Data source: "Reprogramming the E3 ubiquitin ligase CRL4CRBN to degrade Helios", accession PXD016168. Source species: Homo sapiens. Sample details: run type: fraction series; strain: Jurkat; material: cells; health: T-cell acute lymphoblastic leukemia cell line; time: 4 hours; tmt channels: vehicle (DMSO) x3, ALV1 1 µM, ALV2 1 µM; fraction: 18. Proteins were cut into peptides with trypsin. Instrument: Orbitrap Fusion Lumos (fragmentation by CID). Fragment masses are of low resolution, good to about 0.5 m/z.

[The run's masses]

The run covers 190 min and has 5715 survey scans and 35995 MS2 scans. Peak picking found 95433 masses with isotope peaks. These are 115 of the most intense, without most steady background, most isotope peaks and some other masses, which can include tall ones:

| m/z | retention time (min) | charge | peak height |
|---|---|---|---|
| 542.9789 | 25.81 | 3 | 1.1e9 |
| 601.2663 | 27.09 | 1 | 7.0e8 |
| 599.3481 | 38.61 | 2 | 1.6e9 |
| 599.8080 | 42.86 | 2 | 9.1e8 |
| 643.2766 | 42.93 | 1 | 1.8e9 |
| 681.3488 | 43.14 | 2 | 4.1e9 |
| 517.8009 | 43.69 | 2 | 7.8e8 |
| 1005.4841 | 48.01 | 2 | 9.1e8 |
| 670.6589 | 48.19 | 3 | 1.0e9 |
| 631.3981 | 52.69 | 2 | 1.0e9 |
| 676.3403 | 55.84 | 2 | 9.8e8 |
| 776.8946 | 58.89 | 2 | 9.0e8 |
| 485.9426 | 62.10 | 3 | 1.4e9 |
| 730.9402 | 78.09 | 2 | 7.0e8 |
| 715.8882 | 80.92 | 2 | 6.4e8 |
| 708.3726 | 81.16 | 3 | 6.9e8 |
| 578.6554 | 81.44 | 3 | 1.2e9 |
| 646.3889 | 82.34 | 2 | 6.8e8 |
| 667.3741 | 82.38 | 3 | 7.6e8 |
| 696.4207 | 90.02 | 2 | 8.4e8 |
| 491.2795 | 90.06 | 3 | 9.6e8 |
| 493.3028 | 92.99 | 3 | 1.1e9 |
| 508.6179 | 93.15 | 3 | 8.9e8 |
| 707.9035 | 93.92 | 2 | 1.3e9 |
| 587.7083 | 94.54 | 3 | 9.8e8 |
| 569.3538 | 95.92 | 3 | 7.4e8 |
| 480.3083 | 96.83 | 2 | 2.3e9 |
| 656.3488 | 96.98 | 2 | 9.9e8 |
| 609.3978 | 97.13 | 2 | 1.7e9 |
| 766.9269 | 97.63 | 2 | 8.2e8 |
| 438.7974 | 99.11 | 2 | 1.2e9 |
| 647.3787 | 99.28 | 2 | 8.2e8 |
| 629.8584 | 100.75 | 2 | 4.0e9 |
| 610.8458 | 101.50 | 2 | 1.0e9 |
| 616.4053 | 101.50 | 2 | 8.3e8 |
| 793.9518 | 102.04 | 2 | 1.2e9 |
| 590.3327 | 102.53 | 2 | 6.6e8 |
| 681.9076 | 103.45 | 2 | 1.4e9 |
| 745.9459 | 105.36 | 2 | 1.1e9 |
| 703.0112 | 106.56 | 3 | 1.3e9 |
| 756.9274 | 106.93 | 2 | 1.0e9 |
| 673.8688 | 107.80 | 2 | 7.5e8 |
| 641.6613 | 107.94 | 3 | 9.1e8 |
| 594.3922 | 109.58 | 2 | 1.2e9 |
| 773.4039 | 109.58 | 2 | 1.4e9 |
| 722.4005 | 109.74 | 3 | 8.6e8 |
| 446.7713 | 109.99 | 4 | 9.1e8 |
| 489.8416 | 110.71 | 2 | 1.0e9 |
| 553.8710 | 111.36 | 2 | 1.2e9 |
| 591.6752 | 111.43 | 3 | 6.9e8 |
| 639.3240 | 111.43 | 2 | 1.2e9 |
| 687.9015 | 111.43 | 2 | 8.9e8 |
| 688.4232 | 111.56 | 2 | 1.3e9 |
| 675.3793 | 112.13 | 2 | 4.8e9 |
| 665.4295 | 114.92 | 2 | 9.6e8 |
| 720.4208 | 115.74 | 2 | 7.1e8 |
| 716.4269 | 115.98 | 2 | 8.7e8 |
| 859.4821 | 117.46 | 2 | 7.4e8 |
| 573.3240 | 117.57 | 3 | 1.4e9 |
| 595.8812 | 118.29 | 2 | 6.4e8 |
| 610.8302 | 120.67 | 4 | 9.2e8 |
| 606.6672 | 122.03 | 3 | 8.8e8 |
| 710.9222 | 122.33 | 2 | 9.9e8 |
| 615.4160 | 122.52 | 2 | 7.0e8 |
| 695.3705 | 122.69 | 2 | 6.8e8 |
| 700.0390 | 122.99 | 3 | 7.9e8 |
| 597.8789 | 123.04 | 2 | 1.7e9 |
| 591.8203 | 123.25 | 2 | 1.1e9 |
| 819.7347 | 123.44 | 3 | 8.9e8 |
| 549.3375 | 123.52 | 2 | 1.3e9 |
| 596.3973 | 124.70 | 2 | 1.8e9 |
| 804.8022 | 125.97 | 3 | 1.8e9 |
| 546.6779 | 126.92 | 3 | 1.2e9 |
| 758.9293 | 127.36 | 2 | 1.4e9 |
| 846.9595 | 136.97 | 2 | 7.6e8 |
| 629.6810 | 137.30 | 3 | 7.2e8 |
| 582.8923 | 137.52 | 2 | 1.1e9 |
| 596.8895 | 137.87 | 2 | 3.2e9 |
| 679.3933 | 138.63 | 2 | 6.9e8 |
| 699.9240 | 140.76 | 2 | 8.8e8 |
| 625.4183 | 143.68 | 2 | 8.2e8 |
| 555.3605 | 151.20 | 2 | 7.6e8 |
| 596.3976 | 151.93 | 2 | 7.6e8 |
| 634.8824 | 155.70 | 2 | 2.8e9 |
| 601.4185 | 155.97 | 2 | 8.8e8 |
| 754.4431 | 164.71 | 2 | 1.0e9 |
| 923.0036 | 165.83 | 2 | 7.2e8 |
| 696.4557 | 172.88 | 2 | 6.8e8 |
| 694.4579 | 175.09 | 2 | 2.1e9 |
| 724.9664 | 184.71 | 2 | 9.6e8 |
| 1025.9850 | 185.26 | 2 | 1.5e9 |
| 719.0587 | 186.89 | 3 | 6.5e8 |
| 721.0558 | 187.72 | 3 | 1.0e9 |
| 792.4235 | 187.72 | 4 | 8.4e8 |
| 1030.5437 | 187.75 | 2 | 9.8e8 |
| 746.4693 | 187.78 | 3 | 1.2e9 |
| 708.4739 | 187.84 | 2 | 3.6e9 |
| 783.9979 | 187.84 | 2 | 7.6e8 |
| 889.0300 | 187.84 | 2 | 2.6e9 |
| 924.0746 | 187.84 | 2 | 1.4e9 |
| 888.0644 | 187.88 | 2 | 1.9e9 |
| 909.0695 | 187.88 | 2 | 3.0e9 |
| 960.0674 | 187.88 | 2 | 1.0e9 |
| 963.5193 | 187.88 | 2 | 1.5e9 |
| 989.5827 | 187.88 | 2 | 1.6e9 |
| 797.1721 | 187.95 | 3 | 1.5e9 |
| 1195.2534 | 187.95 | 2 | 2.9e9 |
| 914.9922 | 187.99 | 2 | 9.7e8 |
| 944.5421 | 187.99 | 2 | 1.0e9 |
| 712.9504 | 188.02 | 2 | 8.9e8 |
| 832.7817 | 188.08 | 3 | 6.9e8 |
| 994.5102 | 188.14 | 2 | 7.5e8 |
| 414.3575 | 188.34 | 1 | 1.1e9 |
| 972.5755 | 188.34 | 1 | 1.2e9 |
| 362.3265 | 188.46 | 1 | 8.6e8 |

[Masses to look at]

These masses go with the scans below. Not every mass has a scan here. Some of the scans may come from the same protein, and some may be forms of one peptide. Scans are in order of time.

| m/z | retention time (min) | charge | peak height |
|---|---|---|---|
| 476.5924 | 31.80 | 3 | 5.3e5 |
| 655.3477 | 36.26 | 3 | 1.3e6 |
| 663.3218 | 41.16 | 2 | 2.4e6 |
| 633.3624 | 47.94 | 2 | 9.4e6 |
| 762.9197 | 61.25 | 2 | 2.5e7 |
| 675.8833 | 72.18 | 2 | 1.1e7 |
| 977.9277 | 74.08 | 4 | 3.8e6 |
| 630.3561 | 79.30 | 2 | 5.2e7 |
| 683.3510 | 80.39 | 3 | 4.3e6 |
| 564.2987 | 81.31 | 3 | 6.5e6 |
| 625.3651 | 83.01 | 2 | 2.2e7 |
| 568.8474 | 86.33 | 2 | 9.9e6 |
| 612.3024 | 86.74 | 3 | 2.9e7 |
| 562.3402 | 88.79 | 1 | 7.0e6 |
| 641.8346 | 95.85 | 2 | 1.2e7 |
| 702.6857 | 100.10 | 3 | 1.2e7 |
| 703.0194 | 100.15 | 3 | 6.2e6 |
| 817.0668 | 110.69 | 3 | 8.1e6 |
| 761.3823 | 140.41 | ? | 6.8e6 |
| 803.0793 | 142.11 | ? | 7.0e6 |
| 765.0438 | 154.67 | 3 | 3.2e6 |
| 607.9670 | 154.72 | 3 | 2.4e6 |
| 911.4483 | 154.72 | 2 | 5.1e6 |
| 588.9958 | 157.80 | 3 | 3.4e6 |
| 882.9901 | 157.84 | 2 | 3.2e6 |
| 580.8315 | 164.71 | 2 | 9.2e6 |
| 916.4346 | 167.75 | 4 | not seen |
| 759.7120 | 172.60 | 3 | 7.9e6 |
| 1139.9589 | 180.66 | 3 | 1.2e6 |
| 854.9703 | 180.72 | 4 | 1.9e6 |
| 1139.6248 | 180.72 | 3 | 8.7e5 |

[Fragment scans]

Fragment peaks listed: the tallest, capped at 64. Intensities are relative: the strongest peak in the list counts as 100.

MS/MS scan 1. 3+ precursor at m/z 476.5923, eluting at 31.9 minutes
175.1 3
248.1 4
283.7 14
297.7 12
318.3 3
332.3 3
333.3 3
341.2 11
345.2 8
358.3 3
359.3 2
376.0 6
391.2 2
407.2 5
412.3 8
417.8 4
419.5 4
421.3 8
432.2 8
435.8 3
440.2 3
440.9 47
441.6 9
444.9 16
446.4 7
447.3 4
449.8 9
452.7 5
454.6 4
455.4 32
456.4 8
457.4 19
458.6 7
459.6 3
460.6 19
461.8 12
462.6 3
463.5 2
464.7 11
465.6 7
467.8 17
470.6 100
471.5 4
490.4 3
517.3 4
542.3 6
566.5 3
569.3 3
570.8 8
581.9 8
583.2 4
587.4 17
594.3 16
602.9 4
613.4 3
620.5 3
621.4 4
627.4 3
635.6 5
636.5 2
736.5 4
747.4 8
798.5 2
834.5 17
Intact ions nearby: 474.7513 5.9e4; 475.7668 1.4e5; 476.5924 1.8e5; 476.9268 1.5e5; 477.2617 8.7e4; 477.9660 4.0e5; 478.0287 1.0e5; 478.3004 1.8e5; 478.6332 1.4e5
Peak assignments: 175.1 [y1 +R], 345.2 [y3 +GL], 587.4 [y5 +LE], 747.4 [y6 +C(+57.02)], 834.5 [y7 +S], 417.8 [y7^2+], 358.3 [b1 +(+229.16)-Q], 457.4 [b2 +V], 594.3 [b3 +H], 297.7 [b3^2+], 341.2 [b4^2+ +S], 421.3 [b5^2+ +C(+57.02)], 570.8 [b8^2+ +LEG], 627.4 [b9^2+ +L], 566.5 [a3], 470.6 [prec-H2O^3+]
Peptide: (+229.16)-QVHSC(+57.02)LEGLR
Estimated confidence: 90%
From: Mitochondrial potassium channel (CCDC51, Q96ER9)

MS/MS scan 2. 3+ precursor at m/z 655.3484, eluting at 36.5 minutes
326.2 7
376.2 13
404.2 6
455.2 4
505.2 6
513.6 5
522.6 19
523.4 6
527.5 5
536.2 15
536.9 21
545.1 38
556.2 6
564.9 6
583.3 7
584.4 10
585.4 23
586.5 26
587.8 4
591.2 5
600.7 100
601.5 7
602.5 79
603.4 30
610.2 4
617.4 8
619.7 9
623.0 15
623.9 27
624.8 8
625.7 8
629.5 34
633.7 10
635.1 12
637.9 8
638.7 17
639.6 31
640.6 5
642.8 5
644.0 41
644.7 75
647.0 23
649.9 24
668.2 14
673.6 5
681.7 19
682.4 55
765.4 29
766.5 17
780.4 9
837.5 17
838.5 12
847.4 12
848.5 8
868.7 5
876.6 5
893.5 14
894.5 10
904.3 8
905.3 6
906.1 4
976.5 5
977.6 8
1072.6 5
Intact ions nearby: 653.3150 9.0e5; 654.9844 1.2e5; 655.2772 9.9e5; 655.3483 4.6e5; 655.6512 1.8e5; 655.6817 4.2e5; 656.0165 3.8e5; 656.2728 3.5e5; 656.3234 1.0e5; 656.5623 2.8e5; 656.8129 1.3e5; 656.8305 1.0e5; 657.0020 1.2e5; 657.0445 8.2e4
Peak assignments: 505.2 [y2 +EK(+229.16)], 602.5 [y3 +P], 765.4 [y4 +Y], 893.5 [y5 +Q], 404.2 [b2 +(+229.16)-SS], 617.4 [b4 +NV], 780.4 [b5 +Y], 837.5 [b6 +G], 536.2 [b8^2+ +PH], 600.7 [b9^2+ +Q], 681.7 [b10^2+ +Y], 585.4 [y3-NH3], 376.2 [y1 or a2], 603.4 [y3 isotope], 766.5 [y4 isotope]
Peptide: (+229.16)-SSNVYGPHQYPEK(+229.16)
Estimated confidence: 99%
From: dTDP-D-glucose 4,6-dehydratase (TGDS, O95455)

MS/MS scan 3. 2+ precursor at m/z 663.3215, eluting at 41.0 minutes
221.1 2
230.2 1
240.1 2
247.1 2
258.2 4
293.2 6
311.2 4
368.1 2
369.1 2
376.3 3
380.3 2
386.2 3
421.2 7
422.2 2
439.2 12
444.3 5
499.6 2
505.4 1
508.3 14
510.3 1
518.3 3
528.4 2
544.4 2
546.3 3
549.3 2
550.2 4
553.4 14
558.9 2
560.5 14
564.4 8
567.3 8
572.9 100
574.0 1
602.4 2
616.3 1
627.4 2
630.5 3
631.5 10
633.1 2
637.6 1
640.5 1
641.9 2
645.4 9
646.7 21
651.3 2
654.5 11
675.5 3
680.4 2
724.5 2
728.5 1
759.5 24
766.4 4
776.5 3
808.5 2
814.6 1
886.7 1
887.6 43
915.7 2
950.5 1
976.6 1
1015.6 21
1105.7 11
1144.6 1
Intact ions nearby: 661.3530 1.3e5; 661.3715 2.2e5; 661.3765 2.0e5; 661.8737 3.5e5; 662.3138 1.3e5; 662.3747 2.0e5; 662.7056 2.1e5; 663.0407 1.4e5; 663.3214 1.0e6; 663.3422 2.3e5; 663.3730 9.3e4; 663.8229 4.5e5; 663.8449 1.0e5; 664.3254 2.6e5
Peak assignments: 311.2 [y2 +EY], 439.2 [y3 +Q], 567.3 [y4 +Q], 680.4 [y5 +L], 518.3 [b2 +(+229.16)-C(+57.02)Q], 759.5 [b4 +QL], 887.6 [b5 +Q], 1015.6 [b6 +Q], 1144.6 [b7 +E], 293.2 [y2-H2O], 421.2 [y3-H2O], 550.2 [y4-NH3], 654.5 [prec-H2O^2+]
Peptide: (+229.16)-C(+57.02)QQLQQEY
Estimated confidence: 99%
From: CDK5 regulatory subunit-associated protein 3 (CDK5RAP3, Q96JB5)

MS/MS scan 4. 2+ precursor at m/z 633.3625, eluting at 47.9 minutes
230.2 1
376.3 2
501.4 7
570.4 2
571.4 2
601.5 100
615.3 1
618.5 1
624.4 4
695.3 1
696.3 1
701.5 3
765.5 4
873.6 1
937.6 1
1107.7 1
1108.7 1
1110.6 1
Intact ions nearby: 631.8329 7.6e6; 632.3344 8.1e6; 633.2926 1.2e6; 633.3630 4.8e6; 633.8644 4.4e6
Peak assignments: 376.3 [y1 +K(+229.16)], 618.5 [y3 +LE], 765.5 [y4 +M(+15.99)], 501.4 [b3 +(+229.16)-VGD], 601.5 [y3-NH3], 624.4 [prec-H2O^2+]
Peptide: (+229.16)-VGDM(+15.99)LEK(+229.16)
Estimated confidence: 98%
From: PCI domain-containing protein 2 (PCID2, Q5JVF3)

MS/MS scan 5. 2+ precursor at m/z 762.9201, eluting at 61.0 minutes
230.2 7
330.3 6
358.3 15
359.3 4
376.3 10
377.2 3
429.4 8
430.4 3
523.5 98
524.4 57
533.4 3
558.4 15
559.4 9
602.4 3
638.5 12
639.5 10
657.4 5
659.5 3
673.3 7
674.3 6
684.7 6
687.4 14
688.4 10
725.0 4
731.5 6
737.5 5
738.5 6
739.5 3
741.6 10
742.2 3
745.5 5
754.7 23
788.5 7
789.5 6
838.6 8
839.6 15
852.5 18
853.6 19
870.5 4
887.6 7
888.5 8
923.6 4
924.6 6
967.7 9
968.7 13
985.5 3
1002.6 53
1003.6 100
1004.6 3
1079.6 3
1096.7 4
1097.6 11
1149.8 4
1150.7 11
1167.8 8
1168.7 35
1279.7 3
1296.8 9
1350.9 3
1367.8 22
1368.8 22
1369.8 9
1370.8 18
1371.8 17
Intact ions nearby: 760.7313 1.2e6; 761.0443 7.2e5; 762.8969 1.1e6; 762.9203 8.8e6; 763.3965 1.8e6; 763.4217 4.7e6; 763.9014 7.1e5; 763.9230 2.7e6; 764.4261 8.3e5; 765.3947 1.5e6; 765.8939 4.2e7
Peak assignments: 376.3 [y1 +K(+229.16)], 523.5 [y2 +F], 638.5 [y3 +D], 737.5 [y4 +V], 838.6 [y5 +T], 967.7 [y6 +E], 1096.7 [y7 +E], 1167.8 [y8 +A], 358.3 [b1 +(+229.16)-Q], 429.4 [b2 +A], 558.4 [b3 +E], 687.4 [b4 +E], 788.5 [b5 +T], 887.6 [b6 +V], 1002.6 [b7 +D], 1079.6 [y7-NH3], 1150.7 [y8-NH3], 870.5 [b6-NH3], 985.5 [b7-NH3], 330.3 [a1], 659.5 [a4], 377.2 [y1 isotope], 430.4 [b2 isotope]
Peptide: (+229.16)-QAEETVDFK(+229.16)
Estimated confidence: 99%
From: Nucleolar MIF4G domain-containing protein 1 (NOM1, Q5C9Z4)

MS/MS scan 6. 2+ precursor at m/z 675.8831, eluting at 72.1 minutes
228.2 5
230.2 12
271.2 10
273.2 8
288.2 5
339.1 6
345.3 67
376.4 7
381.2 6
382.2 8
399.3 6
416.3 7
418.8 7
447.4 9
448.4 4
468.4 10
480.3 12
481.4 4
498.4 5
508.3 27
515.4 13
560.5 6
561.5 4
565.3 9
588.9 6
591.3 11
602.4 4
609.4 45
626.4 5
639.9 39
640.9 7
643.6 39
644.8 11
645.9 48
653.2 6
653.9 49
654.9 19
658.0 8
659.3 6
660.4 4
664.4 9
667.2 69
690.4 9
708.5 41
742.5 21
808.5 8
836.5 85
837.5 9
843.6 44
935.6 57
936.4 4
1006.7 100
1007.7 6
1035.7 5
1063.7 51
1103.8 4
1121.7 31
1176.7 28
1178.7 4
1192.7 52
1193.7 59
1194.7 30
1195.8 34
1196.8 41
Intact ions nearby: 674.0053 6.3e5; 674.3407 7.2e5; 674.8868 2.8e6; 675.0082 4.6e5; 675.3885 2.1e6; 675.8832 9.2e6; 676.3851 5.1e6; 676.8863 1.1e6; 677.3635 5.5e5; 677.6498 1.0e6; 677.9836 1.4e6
Peak assignments: 288.2 [y2 +LR], 416.3 [y3 +Q], 515.4 [y4 +V], 643.6 [y5 +Q], 742.5 [y6 +V], 843.6 [y7 +T], 1006.7 [y8 +Y], 345.3 [b1 +(+229.16)-D], 508.3 [b2 +Y], 609.4 [b3 +T], 708.5 [b4 +V], 836.5 [b5 +Q], 935.6 [b6 +V], 1063.7 [b7 +Q], 1176.7 [b8 +L], 271.2 [y2-NH3], 399.3 [y3-NH3], 498.4 [y4-NH3], 626.4 [y5-NH3], 591.3 [b3-H2O], 690.4 [b4-H2O], 480.3 [a2], 1035.7 [a7], 667.2 [prec-H2O^2+], 837.5 [b5 isotope], 936.4 [b6 isotope], 1007.7 [y8 isotope]
Peptide: (+229.16)-DYTVQVQLR
Estimated confidence: 99%
From: E3 SUMO-protein ligase PIAS2 (PIAS2, O75928)

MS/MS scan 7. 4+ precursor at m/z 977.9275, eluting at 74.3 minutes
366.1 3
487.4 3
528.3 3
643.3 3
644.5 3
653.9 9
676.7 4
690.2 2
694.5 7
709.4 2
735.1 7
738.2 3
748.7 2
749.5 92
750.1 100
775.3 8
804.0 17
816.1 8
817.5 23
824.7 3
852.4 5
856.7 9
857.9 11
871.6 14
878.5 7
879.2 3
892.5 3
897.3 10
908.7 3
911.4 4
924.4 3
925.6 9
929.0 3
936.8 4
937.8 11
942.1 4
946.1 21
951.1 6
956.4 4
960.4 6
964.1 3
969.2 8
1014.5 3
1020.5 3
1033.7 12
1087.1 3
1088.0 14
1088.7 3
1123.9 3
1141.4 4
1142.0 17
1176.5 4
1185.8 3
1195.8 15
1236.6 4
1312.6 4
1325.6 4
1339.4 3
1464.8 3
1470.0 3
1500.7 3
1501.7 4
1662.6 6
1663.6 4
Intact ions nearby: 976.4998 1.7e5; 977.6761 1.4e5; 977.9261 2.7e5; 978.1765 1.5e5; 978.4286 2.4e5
Peak assignments: none made
Peptide: unassigned

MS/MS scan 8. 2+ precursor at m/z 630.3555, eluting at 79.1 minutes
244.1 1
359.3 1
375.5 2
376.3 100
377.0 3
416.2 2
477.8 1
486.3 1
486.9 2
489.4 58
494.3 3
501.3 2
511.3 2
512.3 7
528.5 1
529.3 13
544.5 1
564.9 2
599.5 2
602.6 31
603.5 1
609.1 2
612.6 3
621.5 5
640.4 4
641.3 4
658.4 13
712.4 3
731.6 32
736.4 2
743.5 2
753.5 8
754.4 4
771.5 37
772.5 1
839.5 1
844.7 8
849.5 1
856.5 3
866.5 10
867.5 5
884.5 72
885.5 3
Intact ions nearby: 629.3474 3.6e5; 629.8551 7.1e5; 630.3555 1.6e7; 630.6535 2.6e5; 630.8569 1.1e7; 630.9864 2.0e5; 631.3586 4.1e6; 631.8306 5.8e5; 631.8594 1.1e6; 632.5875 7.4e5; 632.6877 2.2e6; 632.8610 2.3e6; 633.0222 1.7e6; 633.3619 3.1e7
Peak assignments: 376.3 [y1 +K(+229.16)], 489.4 [y2 +I], 602.6 [y3 +L], 731.6 [y4 +E], 844.7 [y5 +L], 416.2 [b4], 529.3 [b5 +L], 658.4 [b6 +E], 771.5 [b7 +L], 884.5 [b8 +I], 511.3 [b5-H2O], 512.3 [b5-NH3], 640.4 [b6-H2O], 641.3 [b6-NH3], 753.5 [b7-H2O], 866.5 [b8-H2O], 856.5 [a8], 621.5 [prec-H2O^2+], 603.5 [y3 isotope], 772.5 [b7 isotope], 885.5 [b8 isotope]
Peptide: GDDQLELIK(+229.16)
Estimated confidence: 99%
From: Heterogeneous nuclear ribonucleoproteins C1/C2 (HNRNPC, P07910) (or a close relative)

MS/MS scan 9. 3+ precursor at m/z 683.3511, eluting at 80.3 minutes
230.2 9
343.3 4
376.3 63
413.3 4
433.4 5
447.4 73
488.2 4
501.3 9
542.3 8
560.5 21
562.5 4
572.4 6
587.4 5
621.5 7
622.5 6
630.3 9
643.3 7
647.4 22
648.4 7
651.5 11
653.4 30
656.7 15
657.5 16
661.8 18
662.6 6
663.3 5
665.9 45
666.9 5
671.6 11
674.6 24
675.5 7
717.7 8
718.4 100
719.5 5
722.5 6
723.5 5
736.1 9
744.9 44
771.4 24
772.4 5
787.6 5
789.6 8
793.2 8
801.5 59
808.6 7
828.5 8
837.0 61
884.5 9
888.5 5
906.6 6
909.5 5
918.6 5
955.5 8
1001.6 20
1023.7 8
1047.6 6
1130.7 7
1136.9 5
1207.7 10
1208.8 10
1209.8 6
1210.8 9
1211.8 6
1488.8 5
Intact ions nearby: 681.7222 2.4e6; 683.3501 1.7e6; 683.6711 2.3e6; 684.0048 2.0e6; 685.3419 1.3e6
Peak assignments: 376.3 [y1 +K(+229.16)], 447.4 [y2 +A], 560.5 [y3 +L], 789.6 [y5 +ND], 918.6 [y6 +E], 1047.6 [y7 +E], 230.2 [b3^2+ +(+229.16)-GGD], 587.4 [b5 +AG], 888.5 [b8 +M(+15.99)PG], 1001.6 [b9 +I], 501.3 [b9^2+], 1130.7 [b10 +E], 630.3 [b11^2+ +E], 1488.8 [b13 +ND], 744.9 [b13^2+], 801.5 [b14^2+ +L], 837.0 [b15^2+ +A], 657.5 [y4-H2O], 771.4 [y5-H2O], 722.5 [y11-H2O^2+], 621.5 [b11-H2O^2+], 736.1 [b13-H2O^2+], 772.4 [y5-H2O isotope]
Peptide: (+229.16)-GGDAGM(+15.99)PGIEENDLAK(+229.16)
Estimated confidence: 60%
Competing matches: (+229.16)-GGDAGMP(+15.99)GIEENDLAK(+229.16) (40%)
Too few site-determining ions to place the modification firmly.
From: Protein GOLM2 (GOLM2, Q6P4E1)

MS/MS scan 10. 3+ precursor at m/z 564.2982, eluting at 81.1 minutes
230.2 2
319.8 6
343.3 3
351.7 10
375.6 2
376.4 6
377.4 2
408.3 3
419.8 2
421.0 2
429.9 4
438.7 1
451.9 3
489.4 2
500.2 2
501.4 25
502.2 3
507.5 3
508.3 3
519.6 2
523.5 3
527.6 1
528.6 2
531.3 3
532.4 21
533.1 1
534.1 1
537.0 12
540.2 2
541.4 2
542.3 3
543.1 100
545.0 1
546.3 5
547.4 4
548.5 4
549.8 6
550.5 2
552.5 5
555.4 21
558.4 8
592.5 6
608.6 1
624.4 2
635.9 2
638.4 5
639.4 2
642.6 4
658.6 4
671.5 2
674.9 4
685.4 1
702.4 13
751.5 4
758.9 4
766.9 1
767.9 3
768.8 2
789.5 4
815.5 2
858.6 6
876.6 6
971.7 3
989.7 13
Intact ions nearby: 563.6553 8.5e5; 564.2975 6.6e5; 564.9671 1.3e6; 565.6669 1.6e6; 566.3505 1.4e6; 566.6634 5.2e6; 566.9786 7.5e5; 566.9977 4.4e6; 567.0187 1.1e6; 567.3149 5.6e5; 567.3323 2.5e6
Peak assignments: 508.3 [y4], 702.4 [y6 +HG], 351.7 [y6^2+], 408.3 [y7^2+ +L], 451.9 [y8^2+ +S], 674.9 [y12^2+], 343.3 [b1 +(+229.16)-L], 555.4 [b3 +PD], 642.6 [b4 +S], 789.5 [b5 +F], 876.6 [b6 +S], 989.7 [b7 +L], 592.5 [b9^2+ +HG], 635.9 [b10^2+ +S], 758.9 [b12^2+ +VM(+15.99)], 858.6 [b6-H2O], 429.9 [b6-H2O^2+], 971.7 [b7-H2O]
Peptide: (+229.16)-LPDSFSLHGSVM(+15.99)R
Estimated confidence: 99%
From: Vacuolar protein sorting-associated protein 8 homolog (VPS8, Q8N3P4)

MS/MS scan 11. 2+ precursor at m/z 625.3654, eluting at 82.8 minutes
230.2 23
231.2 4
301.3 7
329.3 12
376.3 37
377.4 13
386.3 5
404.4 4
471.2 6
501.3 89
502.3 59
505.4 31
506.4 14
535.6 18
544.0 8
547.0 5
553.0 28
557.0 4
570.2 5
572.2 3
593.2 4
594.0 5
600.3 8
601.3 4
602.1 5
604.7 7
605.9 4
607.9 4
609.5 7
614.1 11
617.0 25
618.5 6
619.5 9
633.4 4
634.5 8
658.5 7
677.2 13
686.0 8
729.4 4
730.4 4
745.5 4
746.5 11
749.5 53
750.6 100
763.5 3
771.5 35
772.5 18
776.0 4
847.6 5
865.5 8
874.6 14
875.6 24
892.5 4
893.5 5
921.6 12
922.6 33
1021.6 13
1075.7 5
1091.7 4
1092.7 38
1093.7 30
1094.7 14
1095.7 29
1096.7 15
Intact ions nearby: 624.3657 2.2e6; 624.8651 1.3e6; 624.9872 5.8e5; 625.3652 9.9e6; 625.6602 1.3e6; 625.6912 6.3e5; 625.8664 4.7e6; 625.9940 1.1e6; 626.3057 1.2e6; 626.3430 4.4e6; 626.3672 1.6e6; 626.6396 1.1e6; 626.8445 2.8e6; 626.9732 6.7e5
Against scan 4, the neutral mass is about 15.99 Da lighter. The peaks in common include scan 4's b3, y1 and y3. Shifted by that mass: that scan's y4 to 749.5.
Peak assignments: 376.3 [y1 +K(+229.16)], 505.4 [y2 +E], 618.5 [y3 +L], 749.5 [y4 +M], 921.6 [y6 +GD], 329.3 [b1 +(+229.16)-V], 386.3 [b2 +G], 501.3 [b3 +D], 745.5 [b5 +ML], 874.6 [b6 +E], 847.6 [y5-NH3], 301.3 [a1], 377.4 [y1 isotope], 506.4 [y2 isotope]
Peptide: (+229.16)-VGDMLEK(+229.16)
Estimated confidence: 99%
From: PCI domain-containing protein 2 (PCID2, Q5JVF3)

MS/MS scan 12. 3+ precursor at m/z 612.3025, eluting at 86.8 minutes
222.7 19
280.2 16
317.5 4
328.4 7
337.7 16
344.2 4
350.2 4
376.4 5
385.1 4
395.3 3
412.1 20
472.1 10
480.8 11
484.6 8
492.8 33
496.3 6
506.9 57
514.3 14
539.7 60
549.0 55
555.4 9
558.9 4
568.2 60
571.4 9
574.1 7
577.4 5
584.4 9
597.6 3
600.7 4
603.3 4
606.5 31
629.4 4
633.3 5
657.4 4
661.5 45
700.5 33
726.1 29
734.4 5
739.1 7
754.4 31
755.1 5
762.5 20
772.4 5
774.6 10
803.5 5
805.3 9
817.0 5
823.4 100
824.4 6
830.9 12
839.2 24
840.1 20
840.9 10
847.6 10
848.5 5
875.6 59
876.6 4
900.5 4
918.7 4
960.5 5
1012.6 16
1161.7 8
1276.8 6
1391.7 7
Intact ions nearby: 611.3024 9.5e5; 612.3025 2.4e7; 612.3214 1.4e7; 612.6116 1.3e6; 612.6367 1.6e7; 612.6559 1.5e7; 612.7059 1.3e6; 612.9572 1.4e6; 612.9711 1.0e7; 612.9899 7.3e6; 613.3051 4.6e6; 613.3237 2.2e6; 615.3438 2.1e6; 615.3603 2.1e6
Peak assignments: 385.1 [y4], 514.3 [y5 +E], 629.4 [y6 +D], 823.4 [y8 +PP], 412.1 [y8^2+], 960.5 [y9 +H], 480.8 [y9^2+], 577.4 [b3 +(+229.16)-SLF], 762.5 [b5 +GQ], 875.6 [b6 +L], 1012.6 [b7 +H], 506.9 [b7^2+], 555.4 [b8^2+ +P], 661.5 [b10^2+ +PD], 726.1 [b11^2+ +E], 754.4 [b12^2+ +G], 549.0 [b13^3+ +H], 568.2 [b14^3+ +G], 496.3 [y5-H2O], 847.6 [a6], 606.5 [prec-H2O^3+], 824.4 [y8 isotope], 876.6 [b6 isotope]
Peptide: (+229.16)-SLFGQLHPPDEGHGD
Estimated confidence: 99%
From: Protein AATF (AATF, Q9NY61)

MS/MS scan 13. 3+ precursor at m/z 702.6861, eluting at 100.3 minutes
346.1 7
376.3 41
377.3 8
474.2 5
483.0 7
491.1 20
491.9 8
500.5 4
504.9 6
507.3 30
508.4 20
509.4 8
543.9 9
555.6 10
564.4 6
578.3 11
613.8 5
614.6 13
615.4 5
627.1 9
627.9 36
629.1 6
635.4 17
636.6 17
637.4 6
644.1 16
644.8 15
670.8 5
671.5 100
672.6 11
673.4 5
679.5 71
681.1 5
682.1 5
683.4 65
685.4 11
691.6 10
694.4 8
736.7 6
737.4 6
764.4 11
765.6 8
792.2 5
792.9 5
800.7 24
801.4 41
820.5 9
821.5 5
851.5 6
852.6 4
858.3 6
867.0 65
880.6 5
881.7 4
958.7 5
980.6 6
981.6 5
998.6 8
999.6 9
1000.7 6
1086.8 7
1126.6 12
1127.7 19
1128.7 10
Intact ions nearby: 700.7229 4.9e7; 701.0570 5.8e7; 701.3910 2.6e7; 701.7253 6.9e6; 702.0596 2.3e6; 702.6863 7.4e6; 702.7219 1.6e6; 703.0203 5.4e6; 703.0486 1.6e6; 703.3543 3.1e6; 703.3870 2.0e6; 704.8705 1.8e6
Peak assignments: 376.3 [y1 +K(+229.16)], 507.3 [y2 +M], 820.5 [y5 +GQQ], 764.4 [b4], 851.5 [b5 +S], 998.6 [b6 +F], 1126.6 [b7 +Q], 644.1 [b8^2+ +C(+57.02)], 800.7 [b11^2+ +GQQ], 491.1 [y6^2+ or b6-H2O^2+], 635.4 [y3 or b3], 377.3 [y1 isotope], 821.5 [y5 isotope]
Peptide: (+229.16)-LEYESFQC(+57.02)GQQMK(+229.16)
Estimated confidence: 99%
From: Protein GOLM2 (GOLM2, Q6P4E1)

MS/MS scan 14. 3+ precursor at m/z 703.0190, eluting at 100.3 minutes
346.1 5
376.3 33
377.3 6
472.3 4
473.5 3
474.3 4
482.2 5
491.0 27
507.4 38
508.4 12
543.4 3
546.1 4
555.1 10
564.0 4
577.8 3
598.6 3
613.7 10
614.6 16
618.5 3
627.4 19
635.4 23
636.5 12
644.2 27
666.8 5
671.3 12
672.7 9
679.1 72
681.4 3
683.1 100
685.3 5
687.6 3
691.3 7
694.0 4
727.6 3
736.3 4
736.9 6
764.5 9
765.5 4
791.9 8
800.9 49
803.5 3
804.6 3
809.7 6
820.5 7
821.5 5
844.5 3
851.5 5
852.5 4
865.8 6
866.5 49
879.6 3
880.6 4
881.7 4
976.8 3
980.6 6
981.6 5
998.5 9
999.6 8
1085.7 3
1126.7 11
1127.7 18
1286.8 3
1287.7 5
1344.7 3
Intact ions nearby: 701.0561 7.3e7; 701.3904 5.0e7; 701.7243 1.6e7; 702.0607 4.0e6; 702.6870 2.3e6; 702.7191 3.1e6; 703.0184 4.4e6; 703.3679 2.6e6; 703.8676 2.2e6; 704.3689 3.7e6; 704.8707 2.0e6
Peak assignments: 376.3 [y1 +K(+229.16)], 507.4 [y2 +M], 820.5 [y5 +GQQ], 472.3 [b2 +(+229.16)-LE], 764.5 [b4 +YE], 851.5 [b5 +S], 998.5 [b6 +F], 1126.7 [b7 +Q], 564.0 [b7^2+], 1286.8 [b8 +C(+57.02)], 644.2 [b8^2+], 672.7 [b9^2+ +G], 800.9 [b11^2+ +QQ], 803.5 [y5-NH3], 491.0 [y6^2+ or b6-H2O^2+], 555.1 [y7^2+ or b7-H2O^2+], 635.4 [y3 or b3], 377.3 [y1 isotope], 508.4 [y2 isotope], 765.5 [b4 isotope]
Peptide: (+229.16)-LEYESFQC(+57.02)GQQMK(+229.16) selected as M+1
Estimated confidence: 75%
Competing matches: (+229.16)-LEYESFQC(+57.02)GQQ(+0.98)MK(+229.16) (20%)
The 1 Da shift has two readings: isotope or deamidation.
From: Protein GOLM2 (GOLM2, Q6P4E1)

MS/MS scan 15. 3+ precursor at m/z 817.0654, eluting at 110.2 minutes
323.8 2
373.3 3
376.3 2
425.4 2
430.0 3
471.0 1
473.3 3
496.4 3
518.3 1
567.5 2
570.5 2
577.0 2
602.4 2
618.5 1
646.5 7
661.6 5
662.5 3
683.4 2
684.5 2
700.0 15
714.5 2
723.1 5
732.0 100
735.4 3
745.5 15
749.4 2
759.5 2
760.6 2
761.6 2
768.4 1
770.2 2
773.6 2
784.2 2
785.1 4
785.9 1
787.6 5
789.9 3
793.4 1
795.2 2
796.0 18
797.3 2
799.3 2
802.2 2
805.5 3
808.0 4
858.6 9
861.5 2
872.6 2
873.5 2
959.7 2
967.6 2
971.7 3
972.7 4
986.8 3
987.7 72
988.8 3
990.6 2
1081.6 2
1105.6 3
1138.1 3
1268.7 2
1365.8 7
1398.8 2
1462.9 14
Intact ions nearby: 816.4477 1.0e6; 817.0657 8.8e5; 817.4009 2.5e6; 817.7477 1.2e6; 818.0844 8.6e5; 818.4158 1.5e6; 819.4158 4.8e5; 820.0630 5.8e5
Peak assignments: 425.4 [y3 +HLR], 496.4 [y4 +A], 567.5 [y5 +A], 714.5 [y6 +F], 990.6 [y8 +EM(+15.99)], 1105.6 [y9 +D], 1268.7 [y10 +Y], 1365.8 [y11 +P], 683.4 [y11^2+], 1462.9 [y12 +P], 732.0 [y12^2+], 796.0 [y13^2+ +E], 518.3 [b2 +(+229.16)-C(+57.02)Q], 646.5 [b3 +Q], 745.5 [b4 +V], 858.6 [b5 +L], 987.7 [b6 +E], 1081.6 [b16^2+], 1138.1 [b17^2+ +L], 972.7 [y8-H2O], 723.1 [y12-H2O^2+], 787.6 [y13-H2O^2+], 988.8 [b6 isotope]
Peptide: (+229.16)-C(+57.02)QQVLEPPYDEM(+15.99)FAAHLR
Estimated confidence: 99%
From: PCI domain-containing protein 2 (PCID2, Q5JVF3)

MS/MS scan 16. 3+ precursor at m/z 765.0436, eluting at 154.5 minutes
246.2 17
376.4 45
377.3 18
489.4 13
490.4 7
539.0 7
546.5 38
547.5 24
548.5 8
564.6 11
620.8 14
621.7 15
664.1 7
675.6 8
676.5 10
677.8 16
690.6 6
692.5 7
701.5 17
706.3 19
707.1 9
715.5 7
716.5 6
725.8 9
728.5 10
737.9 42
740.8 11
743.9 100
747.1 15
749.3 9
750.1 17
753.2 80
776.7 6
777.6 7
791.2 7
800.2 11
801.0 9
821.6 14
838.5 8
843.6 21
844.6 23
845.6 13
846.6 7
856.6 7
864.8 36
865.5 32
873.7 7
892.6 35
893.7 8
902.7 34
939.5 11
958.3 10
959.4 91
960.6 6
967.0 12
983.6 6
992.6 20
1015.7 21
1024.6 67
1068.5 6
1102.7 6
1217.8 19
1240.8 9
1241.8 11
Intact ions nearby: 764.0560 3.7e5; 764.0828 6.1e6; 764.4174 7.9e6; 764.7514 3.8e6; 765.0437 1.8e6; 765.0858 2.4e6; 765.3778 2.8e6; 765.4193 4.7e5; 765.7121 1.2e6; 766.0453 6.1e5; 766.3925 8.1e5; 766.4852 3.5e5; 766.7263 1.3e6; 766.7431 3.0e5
Peak assignments: 246.2 [y2 +AR], 838.5 [y7], 939.5 [y8 +T], 539.0 [y9^2+ +H], 701.5 [y12^2+ +PID], 690.6 [b4], 821.6 [b5 +M], 892.6 [b6 +A], 1102.7 [b8 +PI], 1217.8 [b9 +D], 677.8 [b10^2+ +H], 1024.6 [b16^2+], 692.5 [y12-H2O^2+], 843.6 [b13-H2O^2+], 1015.7 [b16-H2O^2+], 967.0 [b15^2+ or y17-H2O^2+], 893.7 [b6 isotope]
Peptide: (+229.16)-LLSFMAPIDHTTM(+15.99)NDDAR
Estimated confidence: 99%
From: Protein AATF (AATF, Q9NY61)

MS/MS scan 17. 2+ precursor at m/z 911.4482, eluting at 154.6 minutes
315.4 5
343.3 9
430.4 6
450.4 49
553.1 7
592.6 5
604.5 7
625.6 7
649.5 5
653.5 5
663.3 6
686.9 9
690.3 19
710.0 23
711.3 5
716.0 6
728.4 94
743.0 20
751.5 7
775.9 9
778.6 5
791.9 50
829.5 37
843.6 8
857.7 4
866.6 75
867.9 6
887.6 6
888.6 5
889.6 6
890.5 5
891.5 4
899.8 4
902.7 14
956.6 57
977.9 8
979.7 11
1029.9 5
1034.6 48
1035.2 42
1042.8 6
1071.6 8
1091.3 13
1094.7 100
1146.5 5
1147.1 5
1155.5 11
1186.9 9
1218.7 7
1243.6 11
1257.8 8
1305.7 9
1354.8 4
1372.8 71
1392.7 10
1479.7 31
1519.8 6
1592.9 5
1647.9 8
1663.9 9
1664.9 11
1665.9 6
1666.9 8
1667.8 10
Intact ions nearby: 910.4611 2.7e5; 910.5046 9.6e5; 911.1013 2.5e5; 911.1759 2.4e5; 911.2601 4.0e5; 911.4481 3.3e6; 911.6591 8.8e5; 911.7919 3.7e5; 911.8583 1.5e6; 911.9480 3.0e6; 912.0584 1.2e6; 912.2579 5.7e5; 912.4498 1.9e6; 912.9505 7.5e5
Peak assignments: 450.4 [y3 +FQR], 728.4 [y5 +YD], 843.6 [y6 +D], 956.6 [y7 +L], 1071.6 [y8 +D], 1218.7 [y9 +F], 1305.7 [y10 +S], 653.5 [y10^2+], 1392.7 [y11 +S], 1479.7 [y12 +S], 343.3 [b1 +(+229.16)-L], 430.4 [b2 +S], 604.5 [b4 +SS], 751.5 [b5 +F], 866.6 [b6 +D], 979.7 [b7 +L], 1094.7 [b8 +D], 1257.8 [b9 +Y], 1372.8 [b10 +D], 1519.8 [b11 +F], 1647.9 [b12 +Q], 1354.8 [b10-H2O], 315.4 [a1], 902.7 [prec-H2O^2+]
Peptide: (+229.16)-LSSSFDLDYDFQR
Estimated confidence: 99%
From: Heterogeneous nuclear ribonucleoproteins C1/C2 (HNRNPC, P07910)

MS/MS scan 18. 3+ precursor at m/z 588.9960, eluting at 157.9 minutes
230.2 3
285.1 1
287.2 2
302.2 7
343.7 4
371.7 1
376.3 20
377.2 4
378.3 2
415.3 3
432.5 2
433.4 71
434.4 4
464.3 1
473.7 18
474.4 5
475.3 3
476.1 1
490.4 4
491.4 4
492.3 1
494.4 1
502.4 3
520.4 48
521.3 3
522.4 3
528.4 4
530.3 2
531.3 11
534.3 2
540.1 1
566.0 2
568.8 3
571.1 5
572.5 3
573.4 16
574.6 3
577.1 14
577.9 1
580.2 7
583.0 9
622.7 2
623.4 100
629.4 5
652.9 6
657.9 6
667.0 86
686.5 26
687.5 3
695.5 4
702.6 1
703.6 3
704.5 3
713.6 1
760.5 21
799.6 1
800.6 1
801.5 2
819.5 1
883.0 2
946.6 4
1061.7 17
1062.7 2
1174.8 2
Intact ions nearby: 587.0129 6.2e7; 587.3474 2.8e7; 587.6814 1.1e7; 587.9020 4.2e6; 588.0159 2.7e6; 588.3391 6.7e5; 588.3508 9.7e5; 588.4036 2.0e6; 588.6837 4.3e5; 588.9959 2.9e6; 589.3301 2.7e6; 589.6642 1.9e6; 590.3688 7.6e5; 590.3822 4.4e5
Peak assignments: 376.3 [y1 +K(+229.16)], 433.4 [y2 +G], 520.4 [y3 +S], 704.5 [y5 +LA], 819.5 [y6 +D], 287.2 [b1 +(+229.16)-G], 528.4 [b3 +QI], 629.4 [b4 +T], 760.5 [b5 +M], 946.6 [b6 +W], 473.7 [b6^2+], 1061.7 [b7 +D], 531.3 [b7^2+], 1174.8 [b8 +L], 623.4 [b9^2+ +A], 667.0 [b10^2+ +S], 695.5 [b11^2+ +G], 502.4 [y3-H2O], 573.4 [y4-H2O], 801.5 [y6-H2O], 522.4 [b7-H2O^2+], 657.9 [b10-H2O^2+], 686.5 [y5-H2O or b11-H2O^2+], 583.0 [prec-H2O^3+], 377.2 [y1 isotope], 434.4 [y2 isotope], 521.3 [y3 isotope], 574.6 [y4-H2O isotope], 1062.7 [b7 isotope]
Peptide: (+229.16)-GQITMWDLASGK(+229.16)
Estimated confidence: 99%
From: Vacuolar protein sorting-associated protein 8 homolog (VPS8, Q8N3P4)

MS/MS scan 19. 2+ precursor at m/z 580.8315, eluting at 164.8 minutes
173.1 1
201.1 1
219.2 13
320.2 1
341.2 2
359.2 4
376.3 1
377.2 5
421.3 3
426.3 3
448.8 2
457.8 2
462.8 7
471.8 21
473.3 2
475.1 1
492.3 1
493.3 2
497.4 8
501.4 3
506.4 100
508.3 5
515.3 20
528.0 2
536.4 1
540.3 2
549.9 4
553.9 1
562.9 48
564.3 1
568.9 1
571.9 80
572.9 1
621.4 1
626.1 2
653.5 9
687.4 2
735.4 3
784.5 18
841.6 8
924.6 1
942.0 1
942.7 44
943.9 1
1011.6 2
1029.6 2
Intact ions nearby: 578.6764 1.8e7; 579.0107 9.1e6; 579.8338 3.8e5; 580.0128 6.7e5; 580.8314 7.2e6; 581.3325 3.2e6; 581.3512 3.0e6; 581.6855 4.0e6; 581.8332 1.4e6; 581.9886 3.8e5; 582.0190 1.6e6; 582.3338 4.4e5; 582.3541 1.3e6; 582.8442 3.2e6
Peak assignments: 219.2 [y2 +SL], 320.2 [y3 +T], 377.2 [y4 +G], 508.3 [y5 +M], 735.4 [y7 +NL], 426.3 [b2 +(+229.16)-PV], 653.5 [b4 +NL], 784.5 [b5 +M], 841.6 [b6 +G], 942.7 [b7 +T], 1029.6 [b8 +S], 359.2 [y4-H2O], 1011.6 [b8-H2O], 571.9 [prec-H2O^2+], 943.9 [b7 isotope]
Peptide: (+229.16)-PVNLMGTSL
Estimated confidence: 99%
From: CDK5 regulatory subunit-associated protein 3 (CDK5RAP3, Q96JB5)

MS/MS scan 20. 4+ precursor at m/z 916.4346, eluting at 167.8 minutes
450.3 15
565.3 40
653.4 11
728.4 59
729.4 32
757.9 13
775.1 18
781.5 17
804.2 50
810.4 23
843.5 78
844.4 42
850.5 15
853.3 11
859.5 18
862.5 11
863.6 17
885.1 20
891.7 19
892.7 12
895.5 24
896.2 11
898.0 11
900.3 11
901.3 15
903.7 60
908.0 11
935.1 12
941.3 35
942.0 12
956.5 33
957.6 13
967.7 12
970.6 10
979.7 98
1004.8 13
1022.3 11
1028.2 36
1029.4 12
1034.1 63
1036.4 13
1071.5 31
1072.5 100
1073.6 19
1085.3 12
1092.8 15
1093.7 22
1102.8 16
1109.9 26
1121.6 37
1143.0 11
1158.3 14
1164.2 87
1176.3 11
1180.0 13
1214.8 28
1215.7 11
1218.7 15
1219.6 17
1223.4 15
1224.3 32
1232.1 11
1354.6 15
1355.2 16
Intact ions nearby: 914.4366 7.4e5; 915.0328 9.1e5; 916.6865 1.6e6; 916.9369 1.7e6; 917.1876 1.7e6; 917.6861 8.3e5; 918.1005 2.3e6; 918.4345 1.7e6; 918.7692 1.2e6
Against scan 17, the neutral mass is about 1840.83 Da heavier. Shared peaks include scan 17's y3, y5, y6, y7, y8, y9 and y10^2+.
Peak assignments: 450.3 [y3 +FQR], 565.3 [y4 +D], 728.4 [y5 +Y], 843.5 [y6 +D], 956.5 [y7 +L], 1071.5 [y8 +D], 1218.7 [y9 +F], 653.4 [y10^2+ +S], 979.7 [b17^2+], 1036.4 [b18^2+ +L], 1223.4 [b22^2+], 970.6 [b17-H2O^2+], 1092.8 [b19^2+ or y29^3+], 729.4 [y5 isotope], 844.4 [y6 isotope], 957.6 [y7 isotope]
Peptide: (+229.16)-SAAEMYGSVTEHPSPSPLLSSSFDLDYDFQR
Estimated confidence: 90%
From: Heterogeneous nuclear ribonucleoproteins C1/C2 (HNRNPC, P07910)

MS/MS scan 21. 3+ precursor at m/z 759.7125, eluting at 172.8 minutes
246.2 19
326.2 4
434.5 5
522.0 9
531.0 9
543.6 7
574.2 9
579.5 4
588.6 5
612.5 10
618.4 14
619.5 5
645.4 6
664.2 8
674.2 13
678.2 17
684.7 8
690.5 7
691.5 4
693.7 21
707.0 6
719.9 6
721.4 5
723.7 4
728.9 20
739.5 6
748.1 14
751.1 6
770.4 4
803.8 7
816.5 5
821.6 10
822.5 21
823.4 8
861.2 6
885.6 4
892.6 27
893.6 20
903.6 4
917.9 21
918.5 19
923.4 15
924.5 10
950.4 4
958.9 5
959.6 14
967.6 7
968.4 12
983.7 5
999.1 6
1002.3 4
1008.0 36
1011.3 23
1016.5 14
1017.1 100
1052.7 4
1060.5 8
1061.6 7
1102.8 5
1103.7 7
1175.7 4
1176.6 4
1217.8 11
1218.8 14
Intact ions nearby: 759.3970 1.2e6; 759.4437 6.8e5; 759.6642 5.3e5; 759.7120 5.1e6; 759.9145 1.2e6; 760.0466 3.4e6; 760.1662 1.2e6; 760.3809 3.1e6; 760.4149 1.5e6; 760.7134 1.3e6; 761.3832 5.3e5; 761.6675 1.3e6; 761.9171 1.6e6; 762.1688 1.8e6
Relative to scan 16, the neutral mass is about 15.99 Da lighter. The peaks in common include that scan's b4, b5, b6, b8, b9, b10^2+ and y2. Shifted by that mass, divided by the ion's charge: that scan's b16^2+ to 1016.5, y7 to 822.5, y8 to 923.4, y9^2+ to 531.0, y12^2+ to 693.7.
Peak assignments: 246.2 [y2 +AR], 721.4 [y6], 822.5 [y7 +T], 923.4 [y8 +T], 1060.5 [y9 +H], 531.0 [y9^2+], 1175.7 [y10 +D], 588.6 [y10^2+], 693.7 [y12^2+ +PI], 968.4 [y17^2+], 543.6 [b3 +(+229.16)-LLS], 690.5 [b4 +F], 821.6 [b5 +M], 892.6 [b6 +A], 1102.8 [b8 +PI], 1217.8 [b9 +D], 678.2 [b10^2+ +H], 1016.5 [b16^2+], 522.0 [y9-H2O^2+], 728.9 [y13^2+ or b11^2+], 691.5 [b4 isotope], 823.4 [y7 isotope], 893.6 [b6 isotope], 924.5 [y8 isotope], 1176.6 [y10 isotope]
Peptide: (+229.16)-LLSFMAPIDHTTMNDDAR
Estimated confidence: 99%
From: Protein AATF (AATF, Q9NY61)

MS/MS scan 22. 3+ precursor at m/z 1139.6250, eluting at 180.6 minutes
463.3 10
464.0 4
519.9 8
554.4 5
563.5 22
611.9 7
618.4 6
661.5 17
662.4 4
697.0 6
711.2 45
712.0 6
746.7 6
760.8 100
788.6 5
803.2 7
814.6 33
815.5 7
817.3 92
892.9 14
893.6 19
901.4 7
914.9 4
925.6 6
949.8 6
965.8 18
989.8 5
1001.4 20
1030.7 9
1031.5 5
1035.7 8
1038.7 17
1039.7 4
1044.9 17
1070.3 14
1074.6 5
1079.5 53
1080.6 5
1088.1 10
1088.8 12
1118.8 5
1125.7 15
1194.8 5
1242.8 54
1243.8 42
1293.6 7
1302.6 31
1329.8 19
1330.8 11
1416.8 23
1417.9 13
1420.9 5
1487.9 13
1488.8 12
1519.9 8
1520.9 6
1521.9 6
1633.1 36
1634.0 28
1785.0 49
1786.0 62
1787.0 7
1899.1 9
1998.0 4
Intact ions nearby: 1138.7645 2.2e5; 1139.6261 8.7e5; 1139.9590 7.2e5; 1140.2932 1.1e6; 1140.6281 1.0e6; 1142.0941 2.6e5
Peak assignments: 618.4 [y3 +LEK(+229.16)], 814.6 [y5 +PV], 1030.7 [y7 +SE], 1242.8 [y9 +PD], 1329.8 [y10 +S], 1416.8 [y11 +S], 1487.9 [y12 +A], 1785.0 [y15 +PAE], 949.8 [y16^2+ +I], 788.6 [b6], 463.3 [b7^2+ +H], 1038.7 [b8 +I], 519.9 [b8^2+], 1125.7 [b9 +S], 563.5 [b9^2+], 611.9 [b10^2+ +P], 661.5 [b11^2+ +V], 1420.9 [b12 +V], 711.2 [b12^2+], 1519.9 [b13 +V], 760.8 [b13^2+], 1633.1 [b14 +I], 817.3 [b14^2+], 901.4 [b16^2+ +PA], 965.8 [b17^2+ +E], 1001.4 [b18^2+ +A], 1044.9 [b19^2+ +S], 1088.1 [b20^2+ +S], 1302.6 [b24^2+], 1035.7 [b19-H2O^2+], 1079.5 [b20-H2O^2+], 892.9 [y15^2+ or b16-NH3^2+], 815.5 [y5 isotope], 1039.7 [b8 isotope], 1243.8 [y9 isotope], 1330.8 [y10 isotope], 1417.9 [y11 isotope], 1488.8 [y12 isotope], 1520.9 [b13 isotope], 1634.0 [b14 isotope], 1786.0 [y15 isotope]
Peptide: (+229.16)-ASALSEHISPVVVIPAEASSPDSEPVLEK(+229.16)
Estimated confidence: 99%
From: Huntingtin-interacting protein 1 (HIP1, O00291)

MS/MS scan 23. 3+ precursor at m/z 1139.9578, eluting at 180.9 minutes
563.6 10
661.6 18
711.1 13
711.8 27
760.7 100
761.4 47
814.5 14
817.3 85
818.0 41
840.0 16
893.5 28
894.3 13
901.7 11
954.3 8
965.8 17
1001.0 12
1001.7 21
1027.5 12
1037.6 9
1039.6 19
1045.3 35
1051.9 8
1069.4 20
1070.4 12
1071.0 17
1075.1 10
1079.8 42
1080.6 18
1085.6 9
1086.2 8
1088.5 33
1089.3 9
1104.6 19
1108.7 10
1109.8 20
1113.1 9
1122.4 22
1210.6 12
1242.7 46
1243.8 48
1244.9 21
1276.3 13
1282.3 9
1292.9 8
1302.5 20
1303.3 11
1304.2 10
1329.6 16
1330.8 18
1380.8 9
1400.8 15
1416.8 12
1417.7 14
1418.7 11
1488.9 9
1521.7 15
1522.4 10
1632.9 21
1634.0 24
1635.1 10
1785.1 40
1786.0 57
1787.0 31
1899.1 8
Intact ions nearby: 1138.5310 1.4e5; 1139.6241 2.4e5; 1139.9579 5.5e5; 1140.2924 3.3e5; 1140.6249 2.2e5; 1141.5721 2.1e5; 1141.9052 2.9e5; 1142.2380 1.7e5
Peak assignments: 814.5 [y5], 1242.7 [y9], 1329.6 [y10 +S], 1416.8 [y11 +S], 1785.1 [y15], 563.6 [b9^2+], 661.6 [b11^2+ +PV], 711.1 [b12^2+ +V], 760.7 [b13^2+ +V], 1632.9 [b14 +I], 817.3 [b14^2+], 965.8 [b17^2+ +PAE], 1001.0 [b18^2+ +A], 1088.5 [b20^2+ +SS], 1302.5 [b24^2+], 1521.7 [b28^2+], 1039.6 [y18-H2O^2+ or y28^3+], 1634.0 [b14 isotope]
Peptide: (+229.16)-ASALSEHISPVVVIPAEASSPDSEPVLEK(+229.16) selected as M+1
Estimated confidence: 90%
From: Huntingtin-interacting protein 1 (HIP1, O00291)

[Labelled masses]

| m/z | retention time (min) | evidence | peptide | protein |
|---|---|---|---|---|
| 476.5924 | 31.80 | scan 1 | (+229.16)-QVHSC(+57.02)LEGLR | CCDC51 |
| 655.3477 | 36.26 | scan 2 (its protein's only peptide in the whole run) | (+229.16)-SSNVYGPHQYPEK(+229.16) | TGDS (rests on one peptide) |
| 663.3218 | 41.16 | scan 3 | (+229.16)-C(+57.02)QQLQQEY | CDK5RAP3 |
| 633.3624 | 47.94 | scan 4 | (+229.16)-VGDM(+15.99)LEK(+229.16) | PCID2 |
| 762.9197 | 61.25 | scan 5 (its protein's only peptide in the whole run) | (+229.16)-QAEETVDFK(+229.16) | NOM1 (rests on one peptide) |
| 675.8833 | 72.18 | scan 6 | (+229.16)-DYTVQVQLR | PIAS2 |
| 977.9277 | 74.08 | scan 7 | unknown | - |
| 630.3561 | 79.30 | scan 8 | GDDQLELIK(+229.16) | HNRNPC (or a close relative) |
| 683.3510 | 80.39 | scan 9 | (+229.16)-GGDAGM(+15.99)PGIEENDLAK(+229.16) (site uncertain) | GOLM2 |
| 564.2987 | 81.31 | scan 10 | (+229.16)-LPDSFSLHGSVM(+15.99)R | VPS8 |
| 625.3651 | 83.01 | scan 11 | (+229.16)-VGDMLEK(+229.16) | PCID2 |
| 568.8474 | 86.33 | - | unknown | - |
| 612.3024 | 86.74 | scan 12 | (+229.16)-SLFGQLHPPDEGHGD | AATF |
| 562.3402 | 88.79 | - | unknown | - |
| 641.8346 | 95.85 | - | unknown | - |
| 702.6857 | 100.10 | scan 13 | (+229.16)-LEYESFQC(+57.02)GQQMK(+229.16) | GOLM2 |
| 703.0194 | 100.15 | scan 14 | (+229.16)-LEYESFQC(+57.02)GQQMK(+229.16) selected as M+1 (uncertain) | GOLM2 |
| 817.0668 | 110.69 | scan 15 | (+229.16)-C(+57.02)QQVLEPPYDEM(+15.99)FAAHLR | PCID2 |
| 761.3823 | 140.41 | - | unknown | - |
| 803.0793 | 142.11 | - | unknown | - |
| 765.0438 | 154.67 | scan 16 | (+229.16)-LLSFMAPIDHTTM(+15.99)NDDAR | AATF |
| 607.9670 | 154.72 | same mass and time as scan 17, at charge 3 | (+229.16)-LSSSFDLDYDFQR | HNRNPC |
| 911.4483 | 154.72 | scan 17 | (+229.16)-LSSSFDLDYDFQR | HNRNPC |
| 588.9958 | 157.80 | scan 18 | (+229.16)-GQITMWDLASGK(+229.16) | VPS8 |
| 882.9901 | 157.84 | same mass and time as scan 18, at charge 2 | (+229.16)-GQITMWDLASGK(+229.16) | VPS8 |
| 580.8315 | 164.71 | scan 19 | (+229.16)-PVNLMGTSL | CDK5RAP3 |
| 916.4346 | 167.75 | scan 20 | (+229.16)-SAAEMYGSVTEHPSPSPLLSSSFDLDYDFQR | HNRNPC |
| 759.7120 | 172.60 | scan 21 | (+229.16)-LLSFMAPIDHTTMNDDAR | AATF |
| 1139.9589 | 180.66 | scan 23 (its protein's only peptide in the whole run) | (+229.16)-ASALSEHISPVVVIPAEASSPDSEPVLEK(+229.16) selected as M+1 | HIP1 (rests on one peptide) |
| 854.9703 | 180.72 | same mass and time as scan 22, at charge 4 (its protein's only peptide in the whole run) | (+229.16)-ASALSEHISPVVVIPAEASSPDSEPVLEK(+229.16) | HIP1 (rests on one peptide) |
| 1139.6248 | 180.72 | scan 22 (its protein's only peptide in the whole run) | (+229.16)-ASALSEHISPVVVIPAEASSPDSEPVLEK(+229.16) | HIP1 (rests on one peptide) |

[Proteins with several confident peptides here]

- Scans 3 and 19: 2 peptides of CDK5 regulatory subunit-associated protein 3 (CDK5RAP3, Q96JB5). These scans cover residues 136-143 and 498-506 of its 506 residues.
- Scans 4, 11 and 15: 2 peptides of PCI domain-containing protein 2 (PCID2, Q5JVF3). These scans cover residues 50-67 and 134-140 of its 399 residues.
- Scans 8, 17 and 20: 3 peptides of Heterogeneous nuclear ribonucleoproteins C1/C2 (HNRNPC, P07910). These scans cover residues 100-130 and 276-284 of its 306 residues. 1 of the peptides could also come from a close relative.
- Scans 9, 13 and 14: 2 peptides of Protein GOLM2 (GOLM2, Q6P4E1). These scans cover residues 158-170 and 246-261 of its 436 residues.
- Scans 10 and 18: 2 peptides of Vacuolar protein sorting-associated protein 8 homolog (VPS8, Q8N3P4). These scans cover residues 122-134 and 221-232 of its 1428 residues.
- Scans 12, 16 and 21: 2 peptides of Protein AATF (AATF, Q9NY61). These scans cover residues 523-540 and 546-560 of its 560 residues.